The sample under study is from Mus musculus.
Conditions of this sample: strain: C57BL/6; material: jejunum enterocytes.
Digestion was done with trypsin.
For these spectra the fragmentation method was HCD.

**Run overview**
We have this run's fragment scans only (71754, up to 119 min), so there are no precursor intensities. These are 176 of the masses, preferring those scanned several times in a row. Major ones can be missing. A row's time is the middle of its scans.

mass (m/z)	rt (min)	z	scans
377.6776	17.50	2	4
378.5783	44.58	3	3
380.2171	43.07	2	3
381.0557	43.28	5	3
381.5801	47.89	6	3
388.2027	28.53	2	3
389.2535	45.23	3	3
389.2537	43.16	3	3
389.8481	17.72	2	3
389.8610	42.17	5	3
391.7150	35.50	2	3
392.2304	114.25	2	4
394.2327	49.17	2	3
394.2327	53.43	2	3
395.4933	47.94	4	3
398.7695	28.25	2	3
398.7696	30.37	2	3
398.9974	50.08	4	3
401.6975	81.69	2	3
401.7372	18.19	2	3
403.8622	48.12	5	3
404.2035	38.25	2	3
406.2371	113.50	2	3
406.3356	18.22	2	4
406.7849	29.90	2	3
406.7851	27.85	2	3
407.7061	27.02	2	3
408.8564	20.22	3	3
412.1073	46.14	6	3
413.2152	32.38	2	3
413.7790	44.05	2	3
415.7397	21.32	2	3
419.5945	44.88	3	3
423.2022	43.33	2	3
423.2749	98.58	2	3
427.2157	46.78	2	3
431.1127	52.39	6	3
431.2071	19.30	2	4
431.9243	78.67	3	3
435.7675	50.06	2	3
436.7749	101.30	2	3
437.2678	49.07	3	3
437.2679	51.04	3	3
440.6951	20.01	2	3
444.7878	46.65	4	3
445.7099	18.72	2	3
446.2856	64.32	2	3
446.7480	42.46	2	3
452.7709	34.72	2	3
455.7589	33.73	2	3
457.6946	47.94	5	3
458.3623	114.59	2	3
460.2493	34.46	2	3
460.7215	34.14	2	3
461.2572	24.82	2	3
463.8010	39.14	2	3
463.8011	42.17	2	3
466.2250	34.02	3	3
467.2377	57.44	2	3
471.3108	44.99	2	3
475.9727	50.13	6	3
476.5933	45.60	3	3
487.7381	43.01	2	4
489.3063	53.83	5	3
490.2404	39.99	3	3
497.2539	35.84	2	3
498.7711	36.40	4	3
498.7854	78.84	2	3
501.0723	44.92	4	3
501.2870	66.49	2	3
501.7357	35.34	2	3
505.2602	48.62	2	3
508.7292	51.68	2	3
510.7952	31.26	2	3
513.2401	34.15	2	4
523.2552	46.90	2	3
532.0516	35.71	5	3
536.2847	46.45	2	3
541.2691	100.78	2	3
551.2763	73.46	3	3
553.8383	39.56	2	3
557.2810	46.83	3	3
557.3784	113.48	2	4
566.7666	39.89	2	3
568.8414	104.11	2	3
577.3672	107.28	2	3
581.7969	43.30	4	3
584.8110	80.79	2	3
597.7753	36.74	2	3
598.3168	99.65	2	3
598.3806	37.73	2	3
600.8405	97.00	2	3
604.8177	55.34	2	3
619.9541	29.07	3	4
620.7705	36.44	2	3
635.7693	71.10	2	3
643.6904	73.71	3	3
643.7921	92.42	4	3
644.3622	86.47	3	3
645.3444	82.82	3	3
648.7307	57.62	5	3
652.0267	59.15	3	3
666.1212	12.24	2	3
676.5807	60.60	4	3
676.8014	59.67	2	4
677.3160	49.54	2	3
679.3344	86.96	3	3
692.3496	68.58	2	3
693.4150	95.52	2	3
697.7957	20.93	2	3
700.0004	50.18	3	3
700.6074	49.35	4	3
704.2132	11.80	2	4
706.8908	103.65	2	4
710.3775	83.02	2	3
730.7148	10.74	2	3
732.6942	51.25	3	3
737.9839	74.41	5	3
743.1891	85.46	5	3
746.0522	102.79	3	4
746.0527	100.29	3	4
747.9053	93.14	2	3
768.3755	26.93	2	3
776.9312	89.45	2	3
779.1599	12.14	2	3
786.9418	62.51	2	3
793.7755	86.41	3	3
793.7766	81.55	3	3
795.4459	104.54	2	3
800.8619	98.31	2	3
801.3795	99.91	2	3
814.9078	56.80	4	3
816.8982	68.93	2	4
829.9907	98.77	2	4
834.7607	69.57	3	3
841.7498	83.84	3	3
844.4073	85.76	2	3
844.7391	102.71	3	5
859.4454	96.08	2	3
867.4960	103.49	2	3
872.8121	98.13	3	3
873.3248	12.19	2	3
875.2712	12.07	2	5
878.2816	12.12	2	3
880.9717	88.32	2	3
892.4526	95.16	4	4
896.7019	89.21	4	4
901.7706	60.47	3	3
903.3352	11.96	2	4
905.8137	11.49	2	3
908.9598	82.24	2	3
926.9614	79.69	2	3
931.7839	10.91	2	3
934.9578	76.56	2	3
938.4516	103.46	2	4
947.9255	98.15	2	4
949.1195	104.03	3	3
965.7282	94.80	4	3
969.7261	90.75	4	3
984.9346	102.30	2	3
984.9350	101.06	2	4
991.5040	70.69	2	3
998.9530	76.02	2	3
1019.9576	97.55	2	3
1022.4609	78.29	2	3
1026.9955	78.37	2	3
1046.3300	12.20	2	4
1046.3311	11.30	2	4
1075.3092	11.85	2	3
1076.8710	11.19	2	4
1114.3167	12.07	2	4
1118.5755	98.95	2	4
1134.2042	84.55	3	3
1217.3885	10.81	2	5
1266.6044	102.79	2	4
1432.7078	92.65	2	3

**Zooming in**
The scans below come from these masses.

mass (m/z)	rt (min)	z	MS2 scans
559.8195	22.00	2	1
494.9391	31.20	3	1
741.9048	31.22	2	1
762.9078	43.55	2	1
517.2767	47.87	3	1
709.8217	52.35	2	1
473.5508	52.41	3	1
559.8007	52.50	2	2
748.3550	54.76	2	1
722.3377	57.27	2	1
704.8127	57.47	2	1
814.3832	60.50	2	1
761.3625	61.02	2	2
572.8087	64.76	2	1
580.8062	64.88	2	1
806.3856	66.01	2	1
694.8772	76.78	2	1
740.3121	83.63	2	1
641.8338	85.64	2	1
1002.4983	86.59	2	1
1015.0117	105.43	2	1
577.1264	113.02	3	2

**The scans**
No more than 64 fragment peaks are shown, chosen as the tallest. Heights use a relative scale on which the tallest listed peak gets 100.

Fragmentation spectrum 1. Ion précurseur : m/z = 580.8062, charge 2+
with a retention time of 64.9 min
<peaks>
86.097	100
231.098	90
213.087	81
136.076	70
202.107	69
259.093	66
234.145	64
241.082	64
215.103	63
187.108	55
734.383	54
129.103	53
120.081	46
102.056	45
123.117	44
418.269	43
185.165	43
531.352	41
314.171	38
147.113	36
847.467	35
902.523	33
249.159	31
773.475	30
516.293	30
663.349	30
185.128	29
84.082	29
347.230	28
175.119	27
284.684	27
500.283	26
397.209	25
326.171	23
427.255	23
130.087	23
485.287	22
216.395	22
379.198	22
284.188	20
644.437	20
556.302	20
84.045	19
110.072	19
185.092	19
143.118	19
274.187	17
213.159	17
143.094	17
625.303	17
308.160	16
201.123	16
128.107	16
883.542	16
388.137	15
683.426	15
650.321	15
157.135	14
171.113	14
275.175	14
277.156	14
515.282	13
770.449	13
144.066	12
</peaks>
Fragment ions: 147.113: y1 +K | 234.145: y2 +S | 347.230: y3 +I | 418.269: y4 +A | 531.352: y5 +L | 644.437: y6 +I | 773.475: y7 +E | 902.523: y8 +E | 259.093: b2 +[Acetyl]-SE | 388.137: b3 +E | 129.103: y1-H2O | 130.087: y1-NH3 | 241.082: b2-H2O | 102.056: a1 | 231.098: a2 | 427.255: int EILA | 84.045: imm(E-H2O) | 84.082: imm(K-NH3) | 86.097: imm(L/I)
Peptide: [Acetyl]-SEEEILAISK
Match confidence: strong

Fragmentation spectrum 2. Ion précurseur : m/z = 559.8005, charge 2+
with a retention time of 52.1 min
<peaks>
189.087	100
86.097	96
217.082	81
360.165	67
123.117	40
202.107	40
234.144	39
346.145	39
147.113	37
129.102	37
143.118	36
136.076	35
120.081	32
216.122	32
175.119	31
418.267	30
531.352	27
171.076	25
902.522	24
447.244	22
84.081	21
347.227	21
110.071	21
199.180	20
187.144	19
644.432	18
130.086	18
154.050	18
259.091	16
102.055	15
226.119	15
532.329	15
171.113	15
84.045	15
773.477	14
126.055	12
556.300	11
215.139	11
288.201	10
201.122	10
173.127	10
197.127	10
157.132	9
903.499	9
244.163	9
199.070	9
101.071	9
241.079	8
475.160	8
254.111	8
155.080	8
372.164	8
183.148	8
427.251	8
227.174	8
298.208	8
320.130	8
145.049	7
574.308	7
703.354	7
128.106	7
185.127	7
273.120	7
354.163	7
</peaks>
Against scan 1, this peptide measures about 42.01 Da lighter. Shared peaks include scan 1's y1, y2, y3, y4, y5, y6, y7 and y8. Moved by the same mass: that scan's b2 to 217.082.
Fragment ions: 147.113: y1 +K | 234.144: y2 +S | 347.227: y3 +I | 418.267: y4 +A | 531.352: y5 +L | 644.432: y6 +I | 773.477: y7 +E | 902.522: y8 +E | 217.082: b2 +SE | 475.160: b4 +EE | 129.102: y1-H2O | 130.086: y1-NH3 | 199.070: b2-H2O | 189.087: a2 | 84.045: imm(E-H2O) | 84.081: imm(K-NH3) | 86.097: imm(L/I) | 102.055: imm(E)
Peptide: SEEEILAISK
Match confidence: very strong

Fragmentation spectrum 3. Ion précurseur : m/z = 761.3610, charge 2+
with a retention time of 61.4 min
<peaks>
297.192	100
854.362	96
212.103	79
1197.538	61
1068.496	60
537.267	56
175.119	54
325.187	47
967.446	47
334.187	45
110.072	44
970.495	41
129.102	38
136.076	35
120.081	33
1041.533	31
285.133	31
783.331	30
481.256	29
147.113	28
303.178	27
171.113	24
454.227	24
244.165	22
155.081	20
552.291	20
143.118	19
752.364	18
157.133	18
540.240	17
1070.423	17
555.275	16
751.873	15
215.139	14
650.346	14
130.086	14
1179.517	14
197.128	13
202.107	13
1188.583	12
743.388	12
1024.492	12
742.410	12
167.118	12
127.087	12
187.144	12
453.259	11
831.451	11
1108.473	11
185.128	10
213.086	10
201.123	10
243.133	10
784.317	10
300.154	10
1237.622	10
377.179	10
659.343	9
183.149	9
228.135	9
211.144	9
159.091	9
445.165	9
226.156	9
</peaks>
Fragment ions: 175.119: y1 +R | 377.179: y3 +SD | 540.240: y4 +Y | 783.331: y6 +NE | 854.362: y7 +A | 967.446: y8 +I | 1068.496: y9 +T | 1197.538: y10 +E | 155.081: b2 +[Delta:H(2)C(2)]-AG | 212.103: b3 +G | 325.187: b4 +I | 454.227: b5 +E | 555.275: b6 +T | 1179.517: y10-H2O | 537.267: b6-H2O | 650.346: b7-H2O | 127.087: a2 | 297.192: a4 | 752.364: p-H2O++ | 143.118: int GI-CO | 157.133: int IA-CO | 171.113: int GI | 185.128: int IA | 187.144: int TI-CO | 197.128: int TI-H2O | 215.139: int TI | 228.135: int GGI | 243.133: int IE | 300.154: int GIE | 136.076: imm(Y)
Peptide: [Delta:H(2)C(2)]-AGGIETIANEYSDR
Match confidence: strong

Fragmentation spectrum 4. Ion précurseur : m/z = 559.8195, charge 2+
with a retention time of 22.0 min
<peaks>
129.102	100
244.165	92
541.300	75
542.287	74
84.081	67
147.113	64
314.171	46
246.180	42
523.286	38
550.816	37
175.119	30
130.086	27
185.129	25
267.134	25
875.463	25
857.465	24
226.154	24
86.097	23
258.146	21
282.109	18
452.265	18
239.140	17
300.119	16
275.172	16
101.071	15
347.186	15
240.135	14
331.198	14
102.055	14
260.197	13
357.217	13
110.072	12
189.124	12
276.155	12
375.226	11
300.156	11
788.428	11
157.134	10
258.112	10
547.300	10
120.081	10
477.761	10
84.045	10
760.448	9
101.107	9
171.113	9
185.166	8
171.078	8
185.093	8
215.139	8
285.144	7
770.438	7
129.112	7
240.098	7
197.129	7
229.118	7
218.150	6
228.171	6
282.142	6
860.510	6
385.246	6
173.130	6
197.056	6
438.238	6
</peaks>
Fragment ions: 147.113: y1 +K | 244.165: y2 +P | 331.198: y3 +S | 547.300: b4 | 788.428: b6 +QL | 875.463: b7 +S | 438.238: b7++ | 129.102: y1-H2O | 130.086: y1-NH3 | 226.154: y2-H2O | 314.171: y3-NH3 | 770.438: b6-H2O | 857.465: b7-H2O | 477.761: b8-H2O++ | 101.107: a1 | 760.448: a6 | 550.816: p-H2O++ | 84.045: imm(Q-NH3) | 84.081: imm(K-NH3) | 86.097: imm(L/I) | 101.071: imm(Q) | 120.081: imm(F) | 129.112: imm(R)
Peptide: KFRDQLSPK
Match confidence: strong

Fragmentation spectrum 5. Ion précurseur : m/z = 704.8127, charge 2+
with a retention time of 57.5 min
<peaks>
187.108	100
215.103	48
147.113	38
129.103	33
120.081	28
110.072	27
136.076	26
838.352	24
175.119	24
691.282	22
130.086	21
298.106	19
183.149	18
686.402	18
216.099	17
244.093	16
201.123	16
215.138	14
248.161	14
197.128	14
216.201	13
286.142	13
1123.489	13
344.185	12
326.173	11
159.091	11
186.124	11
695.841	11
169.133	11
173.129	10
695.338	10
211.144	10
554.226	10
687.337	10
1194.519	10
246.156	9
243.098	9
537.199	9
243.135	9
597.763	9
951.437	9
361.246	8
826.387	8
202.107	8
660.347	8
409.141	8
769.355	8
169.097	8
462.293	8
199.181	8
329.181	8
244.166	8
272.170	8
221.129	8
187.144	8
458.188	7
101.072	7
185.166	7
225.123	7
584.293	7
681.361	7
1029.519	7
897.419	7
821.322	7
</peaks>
Fragment ions: 147.113: y1 +K | 298.106: y2 +C[Trioxidation] | 554.226: y4 +QQ | 691.282: y5 +H | 838.352: y6 +F | 951.437: y7 +I | 1123.489: y9 +GD | 1194.519: y10 +A | 597.763: y10++ | 215.103: b2 +DV | 286.142: b3 +A | 458.188: b5 +GD | 129.103: y1-H2O | 130.086: y1-NH3 | 409.141: y3-NH3 | 537.199: y4-NH3 | 821.322: y6-NH3 | 187.108: a2 | 244.093: int AGD | 101.072: imm(Q) | 110.072: imm(H) | 120.081: imm(F)
Peptide: DVAGDIFHQQC[Trioxidation]K
Match confidence: strong

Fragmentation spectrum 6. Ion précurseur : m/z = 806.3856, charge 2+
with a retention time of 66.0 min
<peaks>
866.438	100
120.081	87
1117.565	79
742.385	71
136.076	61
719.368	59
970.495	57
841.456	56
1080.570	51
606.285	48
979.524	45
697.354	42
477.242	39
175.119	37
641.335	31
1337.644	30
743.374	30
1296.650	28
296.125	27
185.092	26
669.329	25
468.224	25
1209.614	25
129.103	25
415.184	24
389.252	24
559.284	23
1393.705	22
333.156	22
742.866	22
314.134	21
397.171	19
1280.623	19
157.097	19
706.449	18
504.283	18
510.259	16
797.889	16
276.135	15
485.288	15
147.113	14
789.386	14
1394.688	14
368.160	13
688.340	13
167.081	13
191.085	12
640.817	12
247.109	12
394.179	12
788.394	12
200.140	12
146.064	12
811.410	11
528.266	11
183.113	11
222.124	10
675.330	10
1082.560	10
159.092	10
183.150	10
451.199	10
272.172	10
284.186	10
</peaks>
Fragment ions: 175.119: y1 +R | 477.242: y4 +STN | 606.285: y5 +E | 719.368: y6 +L | 866.438: y7 +F | 979.524: y8 +L | 1080.570: y9 +T | 1209.614: y10 +E | 1296.650: y11 +S | 1393.705: y12 +P | 697.354: y12++ | 191.085: a2 | 296.125: int PSE-H2O | 314.134: int PSE | 415.184: int PSET | 528.266: int PSETL | 120.081: imm(F)
Peptide: MSPSETLFLESTNR
Match confidence: very strong

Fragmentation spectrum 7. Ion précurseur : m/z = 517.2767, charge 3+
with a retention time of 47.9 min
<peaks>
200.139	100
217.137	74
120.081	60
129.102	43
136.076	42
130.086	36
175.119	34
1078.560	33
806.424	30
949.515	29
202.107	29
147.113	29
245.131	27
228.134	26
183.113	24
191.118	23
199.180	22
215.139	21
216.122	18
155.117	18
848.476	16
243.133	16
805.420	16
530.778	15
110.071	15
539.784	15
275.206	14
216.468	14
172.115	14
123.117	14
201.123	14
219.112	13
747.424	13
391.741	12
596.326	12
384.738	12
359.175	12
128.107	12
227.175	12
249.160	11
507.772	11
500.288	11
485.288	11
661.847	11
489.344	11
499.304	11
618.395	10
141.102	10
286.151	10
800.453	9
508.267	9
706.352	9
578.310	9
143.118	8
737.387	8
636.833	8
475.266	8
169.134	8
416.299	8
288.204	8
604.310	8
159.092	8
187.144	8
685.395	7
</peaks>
Fragment ions: 147.113: y1 +K | 275.206: y2 +K | 489.344: y4 +TI | 747.424: y6 +EE | 848.476: y7 +T | 949.515: y8 +T | 475.266: y8++ | 1078.560: y9 +E | 539.784: y9++ | 596.326: y10++ +I | 661.847: y11++ +M | 228.134: b2 +NL | 359.175: b3 +M | 129.102: y1-H2O | 130.086: y1-NH3 | 530.778: y9-H2O++ | 200.139: a2
Peptide: NLMIETTEETIKK
Match confidence: very strong

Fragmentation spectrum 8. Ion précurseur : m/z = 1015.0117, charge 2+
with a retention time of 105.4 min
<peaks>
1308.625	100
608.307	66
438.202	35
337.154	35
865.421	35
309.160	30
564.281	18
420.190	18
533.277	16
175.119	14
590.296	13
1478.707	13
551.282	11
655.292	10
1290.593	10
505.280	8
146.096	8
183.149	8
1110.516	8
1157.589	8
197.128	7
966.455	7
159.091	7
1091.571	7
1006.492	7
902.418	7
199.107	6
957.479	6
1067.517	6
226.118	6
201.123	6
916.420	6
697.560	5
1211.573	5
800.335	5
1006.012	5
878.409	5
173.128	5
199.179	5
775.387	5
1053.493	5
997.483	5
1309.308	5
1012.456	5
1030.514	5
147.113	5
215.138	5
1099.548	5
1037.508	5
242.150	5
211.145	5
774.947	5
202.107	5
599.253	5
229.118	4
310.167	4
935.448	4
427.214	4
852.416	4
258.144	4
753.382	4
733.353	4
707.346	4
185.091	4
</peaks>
Fragment ions: 147.113: y1 +K | 655.292: y5 | 865.421: y7 +PL | 966.455: y8 +T | 1053.493: y9 +S | 1110.516: y10 +G | 1211.573: y11 +T | 1308.625: y12 +P | 1478.707: y14 +GL | 337.154: b2 +[Delta:H(2)C(2)]-YF | 438.202: b3 +T | 551.282: b4 +L | 608.307: b5 +G | 258.144: y2-NH3 | 1290.593: y12-H2O | 420.190: b3-H2O | 533.277: b4-H2O | 590.296: b5-H2O | 309.160: a2 | 1006.012: p-H2O++ | 1006.492: p-NH3++ | 183.149: int LP-CO | 197.128: int TL-H2O | 199.107: int PT | 211.145: int LP | 215.138: int TL
Peptide: [Delta:H(2)C(2)]-YFTLGLPTGSTPLGC[Carbamidomethyl]YQK
Match confidence: strong

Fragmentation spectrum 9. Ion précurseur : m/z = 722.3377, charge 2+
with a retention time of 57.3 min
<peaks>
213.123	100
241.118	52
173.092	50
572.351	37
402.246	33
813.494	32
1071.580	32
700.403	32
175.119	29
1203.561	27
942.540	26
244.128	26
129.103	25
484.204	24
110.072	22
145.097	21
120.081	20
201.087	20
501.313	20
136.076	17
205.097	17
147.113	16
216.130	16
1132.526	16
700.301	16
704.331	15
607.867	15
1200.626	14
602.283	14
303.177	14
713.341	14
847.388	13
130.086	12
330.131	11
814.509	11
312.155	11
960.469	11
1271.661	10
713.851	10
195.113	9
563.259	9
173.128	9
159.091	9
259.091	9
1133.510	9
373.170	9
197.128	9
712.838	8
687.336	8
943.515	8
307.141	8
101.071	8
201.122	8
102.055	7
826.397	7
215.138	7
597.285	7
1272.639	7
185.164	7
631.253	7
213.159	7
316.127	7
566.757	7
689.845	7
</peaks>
Fragment ions: 147.113: y1 +K | 307.141: y2 +C[Carbamidomethyl] | 563.259: y4 +QQ | 847.388: y6 +FH | 960.469: y7 +I | 1132.526: y9 +GD | 566.757: y9++ | 1203.561: y10 +A | 602.283: y10++ | 241.118: b2 +[Delta:H(2)C(2)]-DV | 312.155: b3 +A | 484.204: b5 +GD | 597.285: b6 +I | 129.103: y1-H2O | 130.086: y1-NH3 | 213.123: a2 | 713.341: p-H2O++ | 101.071: imm(Q) | 110.072: imm(H) | 120.081: imm(F)
Peptide: [Delta:H(2)C(2)]-DVAGDIFHQQC[Carbamidomethyl]K
Match confidence: moderate

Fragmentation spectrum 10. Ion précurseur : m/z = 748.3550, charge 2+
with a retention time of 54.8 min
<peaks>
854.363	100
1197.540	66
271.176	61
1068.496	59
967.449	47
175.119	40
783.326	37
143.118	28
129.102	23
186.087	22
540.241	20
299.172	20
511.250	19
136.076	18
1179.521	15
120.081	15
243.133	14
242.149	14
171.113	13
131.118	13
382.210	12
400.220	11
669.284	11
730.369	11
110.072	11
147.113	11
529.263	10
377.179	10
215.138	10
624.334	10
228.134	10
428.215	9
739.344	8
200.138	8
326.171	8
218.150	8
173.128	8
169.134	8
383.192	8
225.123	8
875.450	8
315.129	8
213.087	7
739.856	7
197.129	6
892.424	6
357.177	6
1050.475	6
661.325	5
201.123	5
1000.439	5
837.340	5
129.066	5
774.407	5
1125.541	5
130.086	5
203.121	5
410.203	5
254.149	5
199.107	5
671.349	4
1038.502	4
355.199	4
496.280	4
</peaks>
Compared with scan 3, the neutral mass is about 26.01 Da lighter. Shared peaks include that scan's y1, y3, y4, y6, y7, y8, y9 and y10. Moved by the same mass: that scan's b2 to 129.066, b3 to 186.087, b4 to 299.172, b5 to 428.215, b6 to 529.263.
Fragment ions: 175.119: y1 +R | 377.179: y3 +SD | 540.241: y4 +Y | 669.284: y5 +E | 783.326: y6 +N | 854.363: y7 +A | 967.449: y8 +I | 1068.496: y9 +T | 1197.540: y10 +E | 129.066: b2 +AG | 186.087: b3 +G | 299.172: b4 +I | 428.215: b5 +E | 529.263: b6 +T | 837.340: y7-NH3 | 1179.521: y10-H2O | 410.203: b5-H2O | 511.250: b6-H2O | 624.334: b7-H2O | 271.176: a4 | 400.220: a5 | 739.344: p-H2O++ | 143.118: int GI-CO | 171.113: int GI | 197.129: int TI-H2O | 215.138: int TI | 225.123: int IE-H2O | 228.134: int GGI | 243.133: int IE | 315.129: int ANE | 357.177: int GGIE | 136.076: imm(Y)
Peptide: AGGIETIANEYSDR
Match confidence: very strong

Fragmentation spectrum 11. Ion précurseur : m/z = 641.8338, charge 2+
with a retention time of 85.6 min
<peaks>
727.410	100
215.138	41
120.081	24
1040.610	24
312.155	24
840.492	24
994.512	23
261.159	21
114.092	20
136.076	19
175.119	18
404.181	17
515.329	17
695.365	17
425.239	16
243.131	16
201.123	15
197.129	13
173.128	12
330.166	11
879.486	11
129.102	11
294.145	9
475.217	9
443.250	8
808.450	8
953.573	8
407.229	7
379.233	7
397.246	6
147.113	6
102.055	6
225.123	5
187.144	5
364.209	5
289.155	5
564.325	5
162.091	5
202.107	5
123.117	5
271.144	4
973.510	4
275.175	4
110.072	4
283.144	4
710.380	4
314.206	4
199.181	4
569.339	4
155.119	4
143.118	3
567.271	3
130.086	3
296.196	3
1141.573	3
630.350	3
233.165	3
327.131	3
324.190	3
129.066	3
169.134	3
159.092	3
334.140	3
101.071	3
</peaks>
Fragment ions: 147.113: y1 +K | 564.325: y4 +NFR | 695.365: y5 +M | 808.450: y6 +I | 879.486: y7 +A | 994.512: y8 +D | 1141.573: y9 +F | 289.155: b2 +[Acetyl]-VF | 404.181: b3 +D | 475.217: b4 +A | 129.102: y1-H2O | 130.086: y1-NH3 | 271.144: b2-H2O | 114.092: a1 | 261.159: a2 | 334.140: int FDA | 120.081: imm(F)
Peptide: [Acetyl]-VFDAIMNFRK
Match confidence: strong

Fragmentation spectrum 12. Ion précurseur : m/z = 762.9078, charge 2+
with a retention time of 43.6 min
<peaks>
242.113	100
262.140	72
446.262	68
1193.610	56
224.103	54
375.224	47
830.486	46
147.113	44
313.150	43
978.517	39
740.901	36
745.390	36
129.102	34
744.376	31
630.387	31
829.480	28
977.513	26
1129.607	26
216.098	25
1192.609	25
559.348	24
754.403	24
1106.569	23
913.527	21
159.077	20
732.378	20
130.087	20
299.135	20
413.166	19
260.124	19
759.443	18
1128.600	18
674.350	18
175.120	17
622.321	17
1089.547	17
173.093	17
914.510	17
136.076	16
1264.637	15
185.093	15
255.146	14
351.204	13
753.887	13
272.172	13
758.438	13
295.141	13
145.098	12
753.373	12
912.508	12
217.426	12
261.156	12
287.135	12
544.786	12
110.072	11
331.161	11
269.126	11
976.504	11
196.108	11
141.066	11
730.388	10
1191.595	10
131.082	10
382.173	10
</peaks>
Fragment ions: none
Peptide: unassigned

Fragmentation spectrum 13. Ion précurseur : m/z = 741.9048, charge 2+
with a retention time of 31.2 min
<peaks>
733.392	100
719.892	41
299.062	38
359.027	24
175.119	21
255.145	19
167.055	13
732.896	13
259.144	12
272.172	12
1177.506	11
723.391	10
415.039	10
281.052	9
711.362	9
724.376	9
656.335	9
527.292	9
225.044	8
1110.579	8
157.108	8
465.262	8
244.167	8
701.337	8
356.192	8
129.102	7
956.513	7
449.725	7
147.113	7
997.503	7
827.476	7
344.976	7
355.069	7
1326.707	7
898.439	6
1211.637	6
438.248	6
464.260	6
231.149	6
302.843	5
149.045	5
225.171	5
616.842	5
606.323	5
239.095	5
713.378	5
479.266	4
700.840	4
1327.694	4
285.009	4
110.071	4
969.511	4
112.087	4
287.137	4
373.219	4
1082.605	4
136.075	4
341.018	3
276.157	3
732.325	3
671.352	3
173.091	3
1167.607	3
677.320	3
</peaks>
Fragment ions: 175.119: y1 +R | 272.172: y2 +P | 373.219: y3 +T | 827.476: y7 | 956.513: y8 +E | 1326.707: y11 +LQE | 527.292: b4 | 656.335: b5 +E | 898.439: b7 +NQ | 449.725: b7++ | 997.503: b8 +V | 1110.579: b9 +I | 1211.637: b10 +T | 606.323: b10++ | 157.108: y1-H2O | 255.145: y2-NH3 | 356.192: y3-NH3 | 969.511: a8 | 732.896: p-H2O++ | 733.392: p-NH3++ | 112.087: imm(R-NH3)
Peptide: RLQEENQVITPR
Match confidence: very strong

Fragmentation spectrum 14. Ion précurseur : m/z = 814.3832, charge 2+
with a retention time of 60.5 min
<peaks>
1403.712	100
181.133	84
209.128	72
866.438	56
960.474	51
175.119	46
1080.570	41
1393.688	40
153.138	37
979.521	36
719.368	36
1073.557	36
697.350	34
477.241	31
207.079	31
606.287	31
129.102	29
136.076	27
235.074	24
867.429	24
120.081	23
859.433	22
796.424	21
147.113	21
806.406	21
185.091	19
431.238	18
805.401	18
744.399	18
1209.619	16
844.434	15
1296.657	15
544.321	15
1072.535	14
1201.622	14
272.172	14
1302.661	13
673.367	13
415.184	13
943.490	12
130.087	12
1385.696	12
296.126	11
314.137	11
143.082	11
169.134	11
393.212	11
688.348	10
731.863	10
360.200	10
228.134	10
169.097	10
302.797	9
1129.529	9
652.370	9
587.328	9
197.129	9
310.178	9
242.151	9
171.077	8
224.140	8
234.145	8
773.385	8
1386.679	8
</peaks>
Relative to scan 6, the neutral mass is about 16.00 Da heavier. Shared peaks include that scan's y6, y7, y8, y9, y10, y11, y12 and y12++.
Fragment ions: 175.119: y1 +R | 477.241: y4 +STN | 606.287: y5 +E | 719.368: y6 +L | 866.438: y7 +F | 979.521: y8 +L | 1080.570: y9 +T | 1209.619: y10 +E | 1296.657: y11 +S | 1393.688: y12 +P | 697.350: y12++ | 235.074: b2 +M[Oxidation]S | 688.348: y12-H2O++ | 731.863: y13-H2O++ | 171.077: b2-CH4SO | 207.079: a2 | 296.126: int PSE-H2O | 314.137: int PSE | 415.184: int PSET | 120.081: imm(F)
Peptide: M[Oxidation]SPSETLFLESTNR
Match confidence: very strong

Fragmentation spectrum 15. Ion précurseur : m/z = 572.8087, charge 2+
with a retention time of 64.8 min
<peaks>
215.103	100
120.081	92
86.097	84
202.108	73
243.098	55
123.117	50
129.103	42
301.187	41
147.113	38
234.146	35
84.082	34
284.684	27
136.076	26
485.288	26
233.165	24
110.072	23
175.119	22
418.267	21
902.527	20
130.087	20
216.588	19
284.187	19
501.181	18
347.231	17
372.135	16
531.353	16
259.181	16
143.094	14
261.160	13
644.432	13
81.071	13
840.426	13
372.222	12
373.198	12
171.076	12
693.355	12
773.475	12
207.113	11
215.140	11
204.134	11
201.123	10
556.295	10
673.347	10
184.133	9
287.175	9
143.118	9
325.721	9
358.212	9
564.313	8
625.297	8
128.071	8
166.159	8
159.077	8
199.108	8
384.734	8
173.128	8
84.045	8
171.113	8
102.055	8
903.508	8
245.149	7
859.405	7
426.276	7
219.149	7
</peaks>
Against scan 2, this peptide measures about 26.02 Da heavier. Recurring here: scan 2's y1, y2, y3, y4, y5, y6, y7 and y8. Shifted by that mass: scan 2's b2 to 243.098, b4 to 501.181.
Fragment ions: 147.113: y1 +K | 234.146: y2 +S | 347.231: y3 +I | 418.267: y4 +A | 531.353: y5 +L | 644.432: y6 +I | 773.475: y7 +E | 902.527: y8 +E | 243.098: b2 +[Delta:H(2)C(2)]-SE | 372.135: b3 +E | 501.181: b4 +E | 129.103: y1-H2O | 130.087: y1-NH3 | 215.103: a2 | 84.045: imm(E-H2O) | 84.082: imm(K-NH3) | 86.097: imm(L/I) | 102.055: imm(E)
Peptide: [Delta:H(2)C(2)]-SEEEILAISK
Match confidence: strong

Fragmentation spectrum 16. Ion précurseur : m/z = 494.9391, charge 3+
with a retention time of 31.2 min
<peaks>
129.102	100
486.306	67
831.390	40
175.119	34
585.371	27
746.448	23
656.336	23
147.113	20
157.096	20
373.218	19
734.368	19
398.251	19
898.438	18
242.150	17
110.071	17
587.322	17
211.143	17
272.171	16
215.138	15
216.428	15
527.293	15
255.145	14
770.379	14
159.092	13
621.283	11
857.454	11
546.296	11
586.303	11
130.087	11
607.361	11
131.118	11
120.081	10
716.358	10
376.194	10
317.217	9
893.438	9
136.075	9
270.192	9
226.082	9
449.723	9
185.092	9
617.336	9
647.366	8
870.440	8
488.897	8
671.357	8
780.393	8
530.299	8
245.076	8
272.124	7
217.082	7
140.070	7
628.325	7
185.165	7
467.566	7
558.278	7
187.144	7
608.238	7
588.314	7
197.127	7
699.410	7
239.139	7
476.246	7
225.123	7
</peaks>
Same neutral mass as scan 13, at another charge and at about the same time. The peaks in common include scan 13's b4, b5, b7, b7++, y1, y2 and y3.
Fragment ions: 175.119: y1 +R | 272.171: y2 +P | 373.218: y3 +T | 486.306: y4 +I | 585.371: y5 +V | 270.192: b2 +RL | 398.251: b3 +Q | 527.293: b4 +E | 656.336: b5 +E | 770.379: b6 +N | 898.438: b7 +Q | 449.723: b7++ | 255.145: y2-NH3 | 870.440: a7
Peptide: RLQEENQVITPR
Match confidence: very strong

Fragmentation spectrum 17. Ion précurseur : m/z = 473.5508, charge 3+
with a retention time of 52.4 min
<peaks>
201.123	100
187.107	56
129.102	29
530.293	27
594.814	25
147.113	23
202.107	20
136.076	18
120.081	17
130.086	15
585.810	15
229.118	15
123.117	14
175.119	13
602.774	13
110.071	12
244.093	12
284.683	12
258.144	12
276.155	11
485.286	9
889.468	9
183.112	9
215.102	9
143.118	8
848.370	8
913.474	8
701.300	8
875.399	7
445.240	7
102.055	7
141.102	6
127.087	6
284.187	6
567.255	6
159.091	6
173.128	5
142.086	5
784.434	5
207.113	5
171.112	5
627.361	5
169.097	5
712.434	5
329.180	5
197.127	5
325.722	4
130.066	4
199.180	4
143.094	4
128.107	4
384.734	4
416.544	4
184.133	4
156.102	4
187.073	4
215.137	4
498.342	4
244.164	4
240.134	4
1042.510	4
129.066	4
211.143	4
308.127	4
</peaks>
Fragment ions: 147.113: y1 +K | 701.300: y5 | 848.370: y6 +F | 567.255: y9++ +GDI | 602.774: y10++ +A | 215.102: b2 +DV | 129.102: y1-H2O | 130.086: y1-NH3 | 187.107: a2 | 258.144: a3 | 244.093: int AGD | 110.071: imm(H) | 120.081: imm(F)
Peptide: DVAGDIFHQ[Deamidated]QC[Carbamidomethyl]K
Match confidence: weak
Other possibilities: DVAGDIFHQQ[Deamidated]C[Carbamidomethyl]K (very weak)

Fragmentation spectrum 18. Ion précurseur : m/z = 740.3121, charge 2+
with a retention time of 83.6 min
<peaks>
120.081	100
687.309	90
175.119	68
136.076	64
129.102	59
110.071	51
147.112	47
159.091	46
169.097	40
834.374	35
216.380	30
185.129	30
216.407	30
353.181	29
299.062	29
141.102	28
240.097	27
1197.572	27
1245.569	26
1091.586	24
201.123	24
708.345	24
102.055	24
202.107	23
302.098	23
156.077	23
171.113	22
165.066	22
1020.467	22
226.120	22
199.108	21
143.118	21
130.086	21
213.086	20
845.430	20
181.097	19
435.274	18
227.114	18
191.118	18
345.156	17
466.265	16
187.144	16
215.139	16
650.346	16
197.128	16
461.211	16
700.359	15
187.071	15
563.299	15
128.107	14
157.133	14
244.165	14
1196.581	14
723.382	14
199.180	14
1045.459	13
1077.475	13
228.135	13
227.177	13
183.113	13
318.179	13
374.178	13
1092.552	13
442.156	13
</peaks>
Fragment ions: 156.077: y1 +H | 227.114: y2 +A | 374.178: y3 +F | 461.211: y4 +S | 687.309: y6 +PE | 834.374: y7 +F | 1020.467: y8 +W | 1077.475: y9 +G | 302.098: b3 +DGE | 442.156: b5-H2O | 345.156: int TGW | 102.055: imm(E) | 110.071: imm(H) | 120.081: imm(F) | 159.091: imm(W)
Peptide: DGETGWFPESFAH
Match confidence: very strong

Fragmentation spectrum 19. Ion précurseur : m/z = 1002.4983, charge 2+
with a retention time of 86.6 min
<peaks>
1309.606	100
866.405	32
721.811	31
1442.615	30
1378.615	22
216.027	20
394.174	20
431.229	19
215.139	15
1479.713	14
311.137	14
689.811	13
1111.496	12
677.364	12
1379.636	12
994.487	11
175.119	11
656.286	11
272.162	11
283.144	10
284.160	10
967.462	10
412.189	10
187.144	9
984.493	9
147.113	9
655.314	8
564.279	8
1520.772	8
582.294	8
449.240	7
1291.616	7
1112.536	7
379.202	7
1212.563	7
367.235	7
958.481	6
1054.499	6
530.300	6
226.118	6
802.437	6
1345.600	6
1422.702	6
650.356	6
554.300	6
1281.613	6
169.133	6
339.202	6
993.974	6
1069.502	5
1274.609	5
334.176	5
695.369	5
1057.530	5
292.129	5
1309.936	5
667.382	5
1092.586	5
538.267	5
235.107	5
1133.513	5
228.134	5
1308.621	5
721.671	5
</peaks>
Fragment ions: 147.113: y1 +K | 866.405: y7 | 967.462: y8 +T | 1054.499: y9 +S | 1111.496: y10 +G | 1212.563: y11 +T | 1309.606: y12 +P | 655.314: y12++ | 1422.702: y13 +L | 1479.713: y14 +G | 311.137: b2 +YF | 412.189: b3 +T | 582.294: b5 +LG | 695.369: b6 +L | 1291.616: y12-H2O | 394.174: b3-H2O | 564.279: b5-H2O | 677.364: b6-H2O | 283.144: a2 | 554.300: a5 | 667.382: a6 | 993.974: p-NH3++ | 187.144: int TL-CO | 215.139: int TL | 272.162: int TLG
Peptide: YFTLGLPTGSTPLGC[Carbamidomethyl]YQ[Deamidated]K
Match confidence: strong

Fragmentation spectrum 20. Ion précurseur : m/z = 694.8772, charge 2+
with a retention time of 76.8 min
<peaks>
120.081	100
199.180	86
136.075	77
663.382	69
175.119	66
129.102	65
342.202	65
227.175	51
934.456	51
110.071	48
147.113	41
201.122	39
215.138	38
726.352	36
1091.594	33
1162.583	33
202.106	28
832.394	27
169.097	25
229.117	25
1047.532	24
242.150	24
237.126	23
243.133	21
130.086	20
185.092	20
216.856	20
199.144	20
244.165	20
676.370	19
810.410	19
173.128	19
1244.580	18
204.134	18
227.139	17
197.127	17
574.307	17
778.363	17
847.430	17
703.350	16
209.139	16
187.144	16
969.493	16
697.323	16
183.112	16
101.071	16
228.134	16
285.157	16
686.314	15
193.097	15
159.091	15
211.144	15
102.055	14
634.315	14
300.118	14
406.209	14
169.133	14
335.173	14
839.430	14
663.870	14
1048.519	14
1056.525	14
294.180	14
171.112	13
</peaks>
Fragment ions: 147.113: y1 +K | 204.134: y2 +G | 335.173: y3 +M | 406.209: y4 +A | 634.315: y6 +DL | 847.430: y8 +NV | 934.456: y9 +S | 1047.532: y10 +I | 1162.583: y11 +D | 227.175: b2 +IL | 342.202: b3 +D | 129.102: y1-H2O | 130.086: y1-NH3 | 199.180: a2
Peptide: ILDISNVDLAMGK
Match confidence: very strong
Apparently also in the isolation window: HVINFDLPSDIEEYVHR (3+, m/z 695.01): 175.119: y1 | 574.307: y4 | 703.350: y5 | 726.352: b6 | 832.394: y6 | 1244.580: y10

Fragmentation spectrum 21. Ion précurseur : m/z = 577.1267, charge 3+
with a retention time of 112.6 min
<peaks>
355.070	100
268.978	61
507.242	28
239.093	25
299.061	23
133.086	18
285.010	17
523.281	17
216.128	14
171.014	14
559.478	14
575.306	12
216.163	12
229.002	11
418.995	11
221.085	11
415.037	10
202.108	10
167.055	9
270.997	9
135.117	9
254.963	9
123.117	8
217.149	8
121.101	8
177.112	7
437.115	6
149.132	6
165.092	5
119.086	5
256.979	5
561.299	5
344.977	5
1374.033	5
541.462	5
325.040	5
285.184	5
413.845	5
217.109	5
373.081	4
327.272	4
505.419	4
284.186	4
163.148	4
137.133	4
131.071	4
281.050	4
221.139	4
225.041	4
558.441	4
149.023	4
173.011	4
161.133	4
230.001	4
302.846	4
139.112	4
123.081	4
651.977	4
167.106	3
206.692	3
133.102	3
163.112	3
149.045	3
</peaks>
Fragment ions: none
Peptide: not identified

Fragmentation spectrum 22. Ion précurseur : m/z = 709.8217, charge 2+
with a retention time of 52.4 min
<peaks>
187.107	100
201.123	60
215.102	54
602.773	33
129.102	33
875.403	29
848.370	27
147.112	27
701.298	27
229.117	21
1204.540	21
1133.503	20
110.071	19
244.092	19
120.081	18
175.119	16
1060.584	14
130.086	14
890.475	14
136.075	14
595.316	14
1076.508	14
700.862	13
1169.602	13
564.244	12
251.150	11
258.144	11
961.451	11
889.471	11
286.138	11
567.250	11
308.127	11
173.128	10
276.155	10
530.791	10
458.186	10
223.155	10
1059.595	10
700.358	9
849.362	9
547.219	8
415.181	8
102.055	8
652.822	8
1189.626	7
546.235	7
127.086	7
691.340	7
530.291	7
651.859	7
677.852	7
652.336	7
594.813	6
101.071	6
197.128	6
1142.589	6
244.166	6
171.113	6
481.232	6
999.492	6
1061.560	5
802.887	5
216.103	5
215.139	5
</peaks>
Relative to scan 5, this peptide measures about 10.02 Da heavier. Recurring here: scan 5's b2, b3, b5 and y1. Moved by the same mass: scan 5's y4 to 564.244, y5 to 701.298, y6 to 848.370, y7 to 961.451, y9 to 1133.503.
Fragment ions: 147.112: y1 +K | 564.244: y4 +QQ[Deamidated]C[Carbamidomethyl] | 701.298: y5 +H | 848.370: y6 +F | 961.451: y7 +I | 481.232: y7++ | 1133.503: y9 +GD | 567.250: y9++ | 1204.540: y10 +A | 602.773: y10++ | 215.102: b2 +DV | 286.138: b3 +A | 458.186: b5 +GD | 129.102: y1-H2O | 130.086: y1-NH3 | 546.235: y4-H2O | 547.219: y4-NH3 | 187.107: a2 | 258.144: a3 | 171.113: int VA | 201.123: int DI-CO | 229.117: int DI | 244.092: int AGD | 101.071: imm(Q) | 110.071: imm(H) | 120.081: imm(F) | 216.103: b2 isotope
Peptide: DVAGDIFHQQ[Deamidated]C[Carbamidomethyl]K
Match confidence: weak
Other possibilities: DVAGDIFHQ[Deamidated]QC[Carbamidomethyl]K (very weak); DVAGDIFHQC[Carbamidomethyl]Q[Deamidated]K (very weak)

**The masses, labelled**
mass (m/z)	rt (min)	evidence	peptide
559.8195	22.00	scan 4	KFRDQLSPK
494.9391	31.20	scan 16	RLQEENQVITPR
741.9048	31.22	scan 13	RLQEENQVITPR
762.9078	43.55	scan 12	unknown
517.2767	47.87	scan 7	NLMIETTEETIKK
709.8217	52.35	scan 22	DVAGDIFHQQ[Deamidated]C[Carbamidomethyl]K (site uncertain)
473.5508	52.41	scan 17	DVAGDIFHQ[Deamidated]QC[Carbamidomethyl]K (only a guess)
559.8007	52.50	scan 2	SEEEILAISK
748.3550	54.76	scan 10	AGGIETIANEYSDR
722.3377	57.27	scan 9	[Delta:H(2)C(2)]-DVAGDIFHQQC[Carbamidomethyl]K (uncertain)
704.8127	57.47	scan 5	DVAGDIFHQQC[Trioxidation]K
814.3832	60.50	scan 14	M[Oxidation]SPSETLFLESTNR
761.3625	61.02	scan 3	[Delta:H(2)C(2)]-AGGIETIANEYSDR
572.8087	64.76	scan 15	[Delta:H(2)C(2)]-SEEEILAISK
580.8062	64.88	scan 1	[Acetyl]-SEEEILAISK
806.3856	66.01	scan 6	MSPSETLFLESTNR
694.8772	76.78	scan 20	ILDISNVDLAMGK
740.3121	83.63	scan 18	DGETGWFPESFAH
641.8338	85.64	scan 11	[Acetyl]-VFDAIMNFRK
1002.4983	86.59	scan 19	YFTLGLPTGSTPLGC[Carbamidomethyl]YQ[Deamidated]K
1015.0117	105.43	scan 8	[Delta:H(2)C(2)]-YFTLGLPTGSTPLGC[Carbamidomethyl]YQK
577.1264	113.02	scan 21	unknown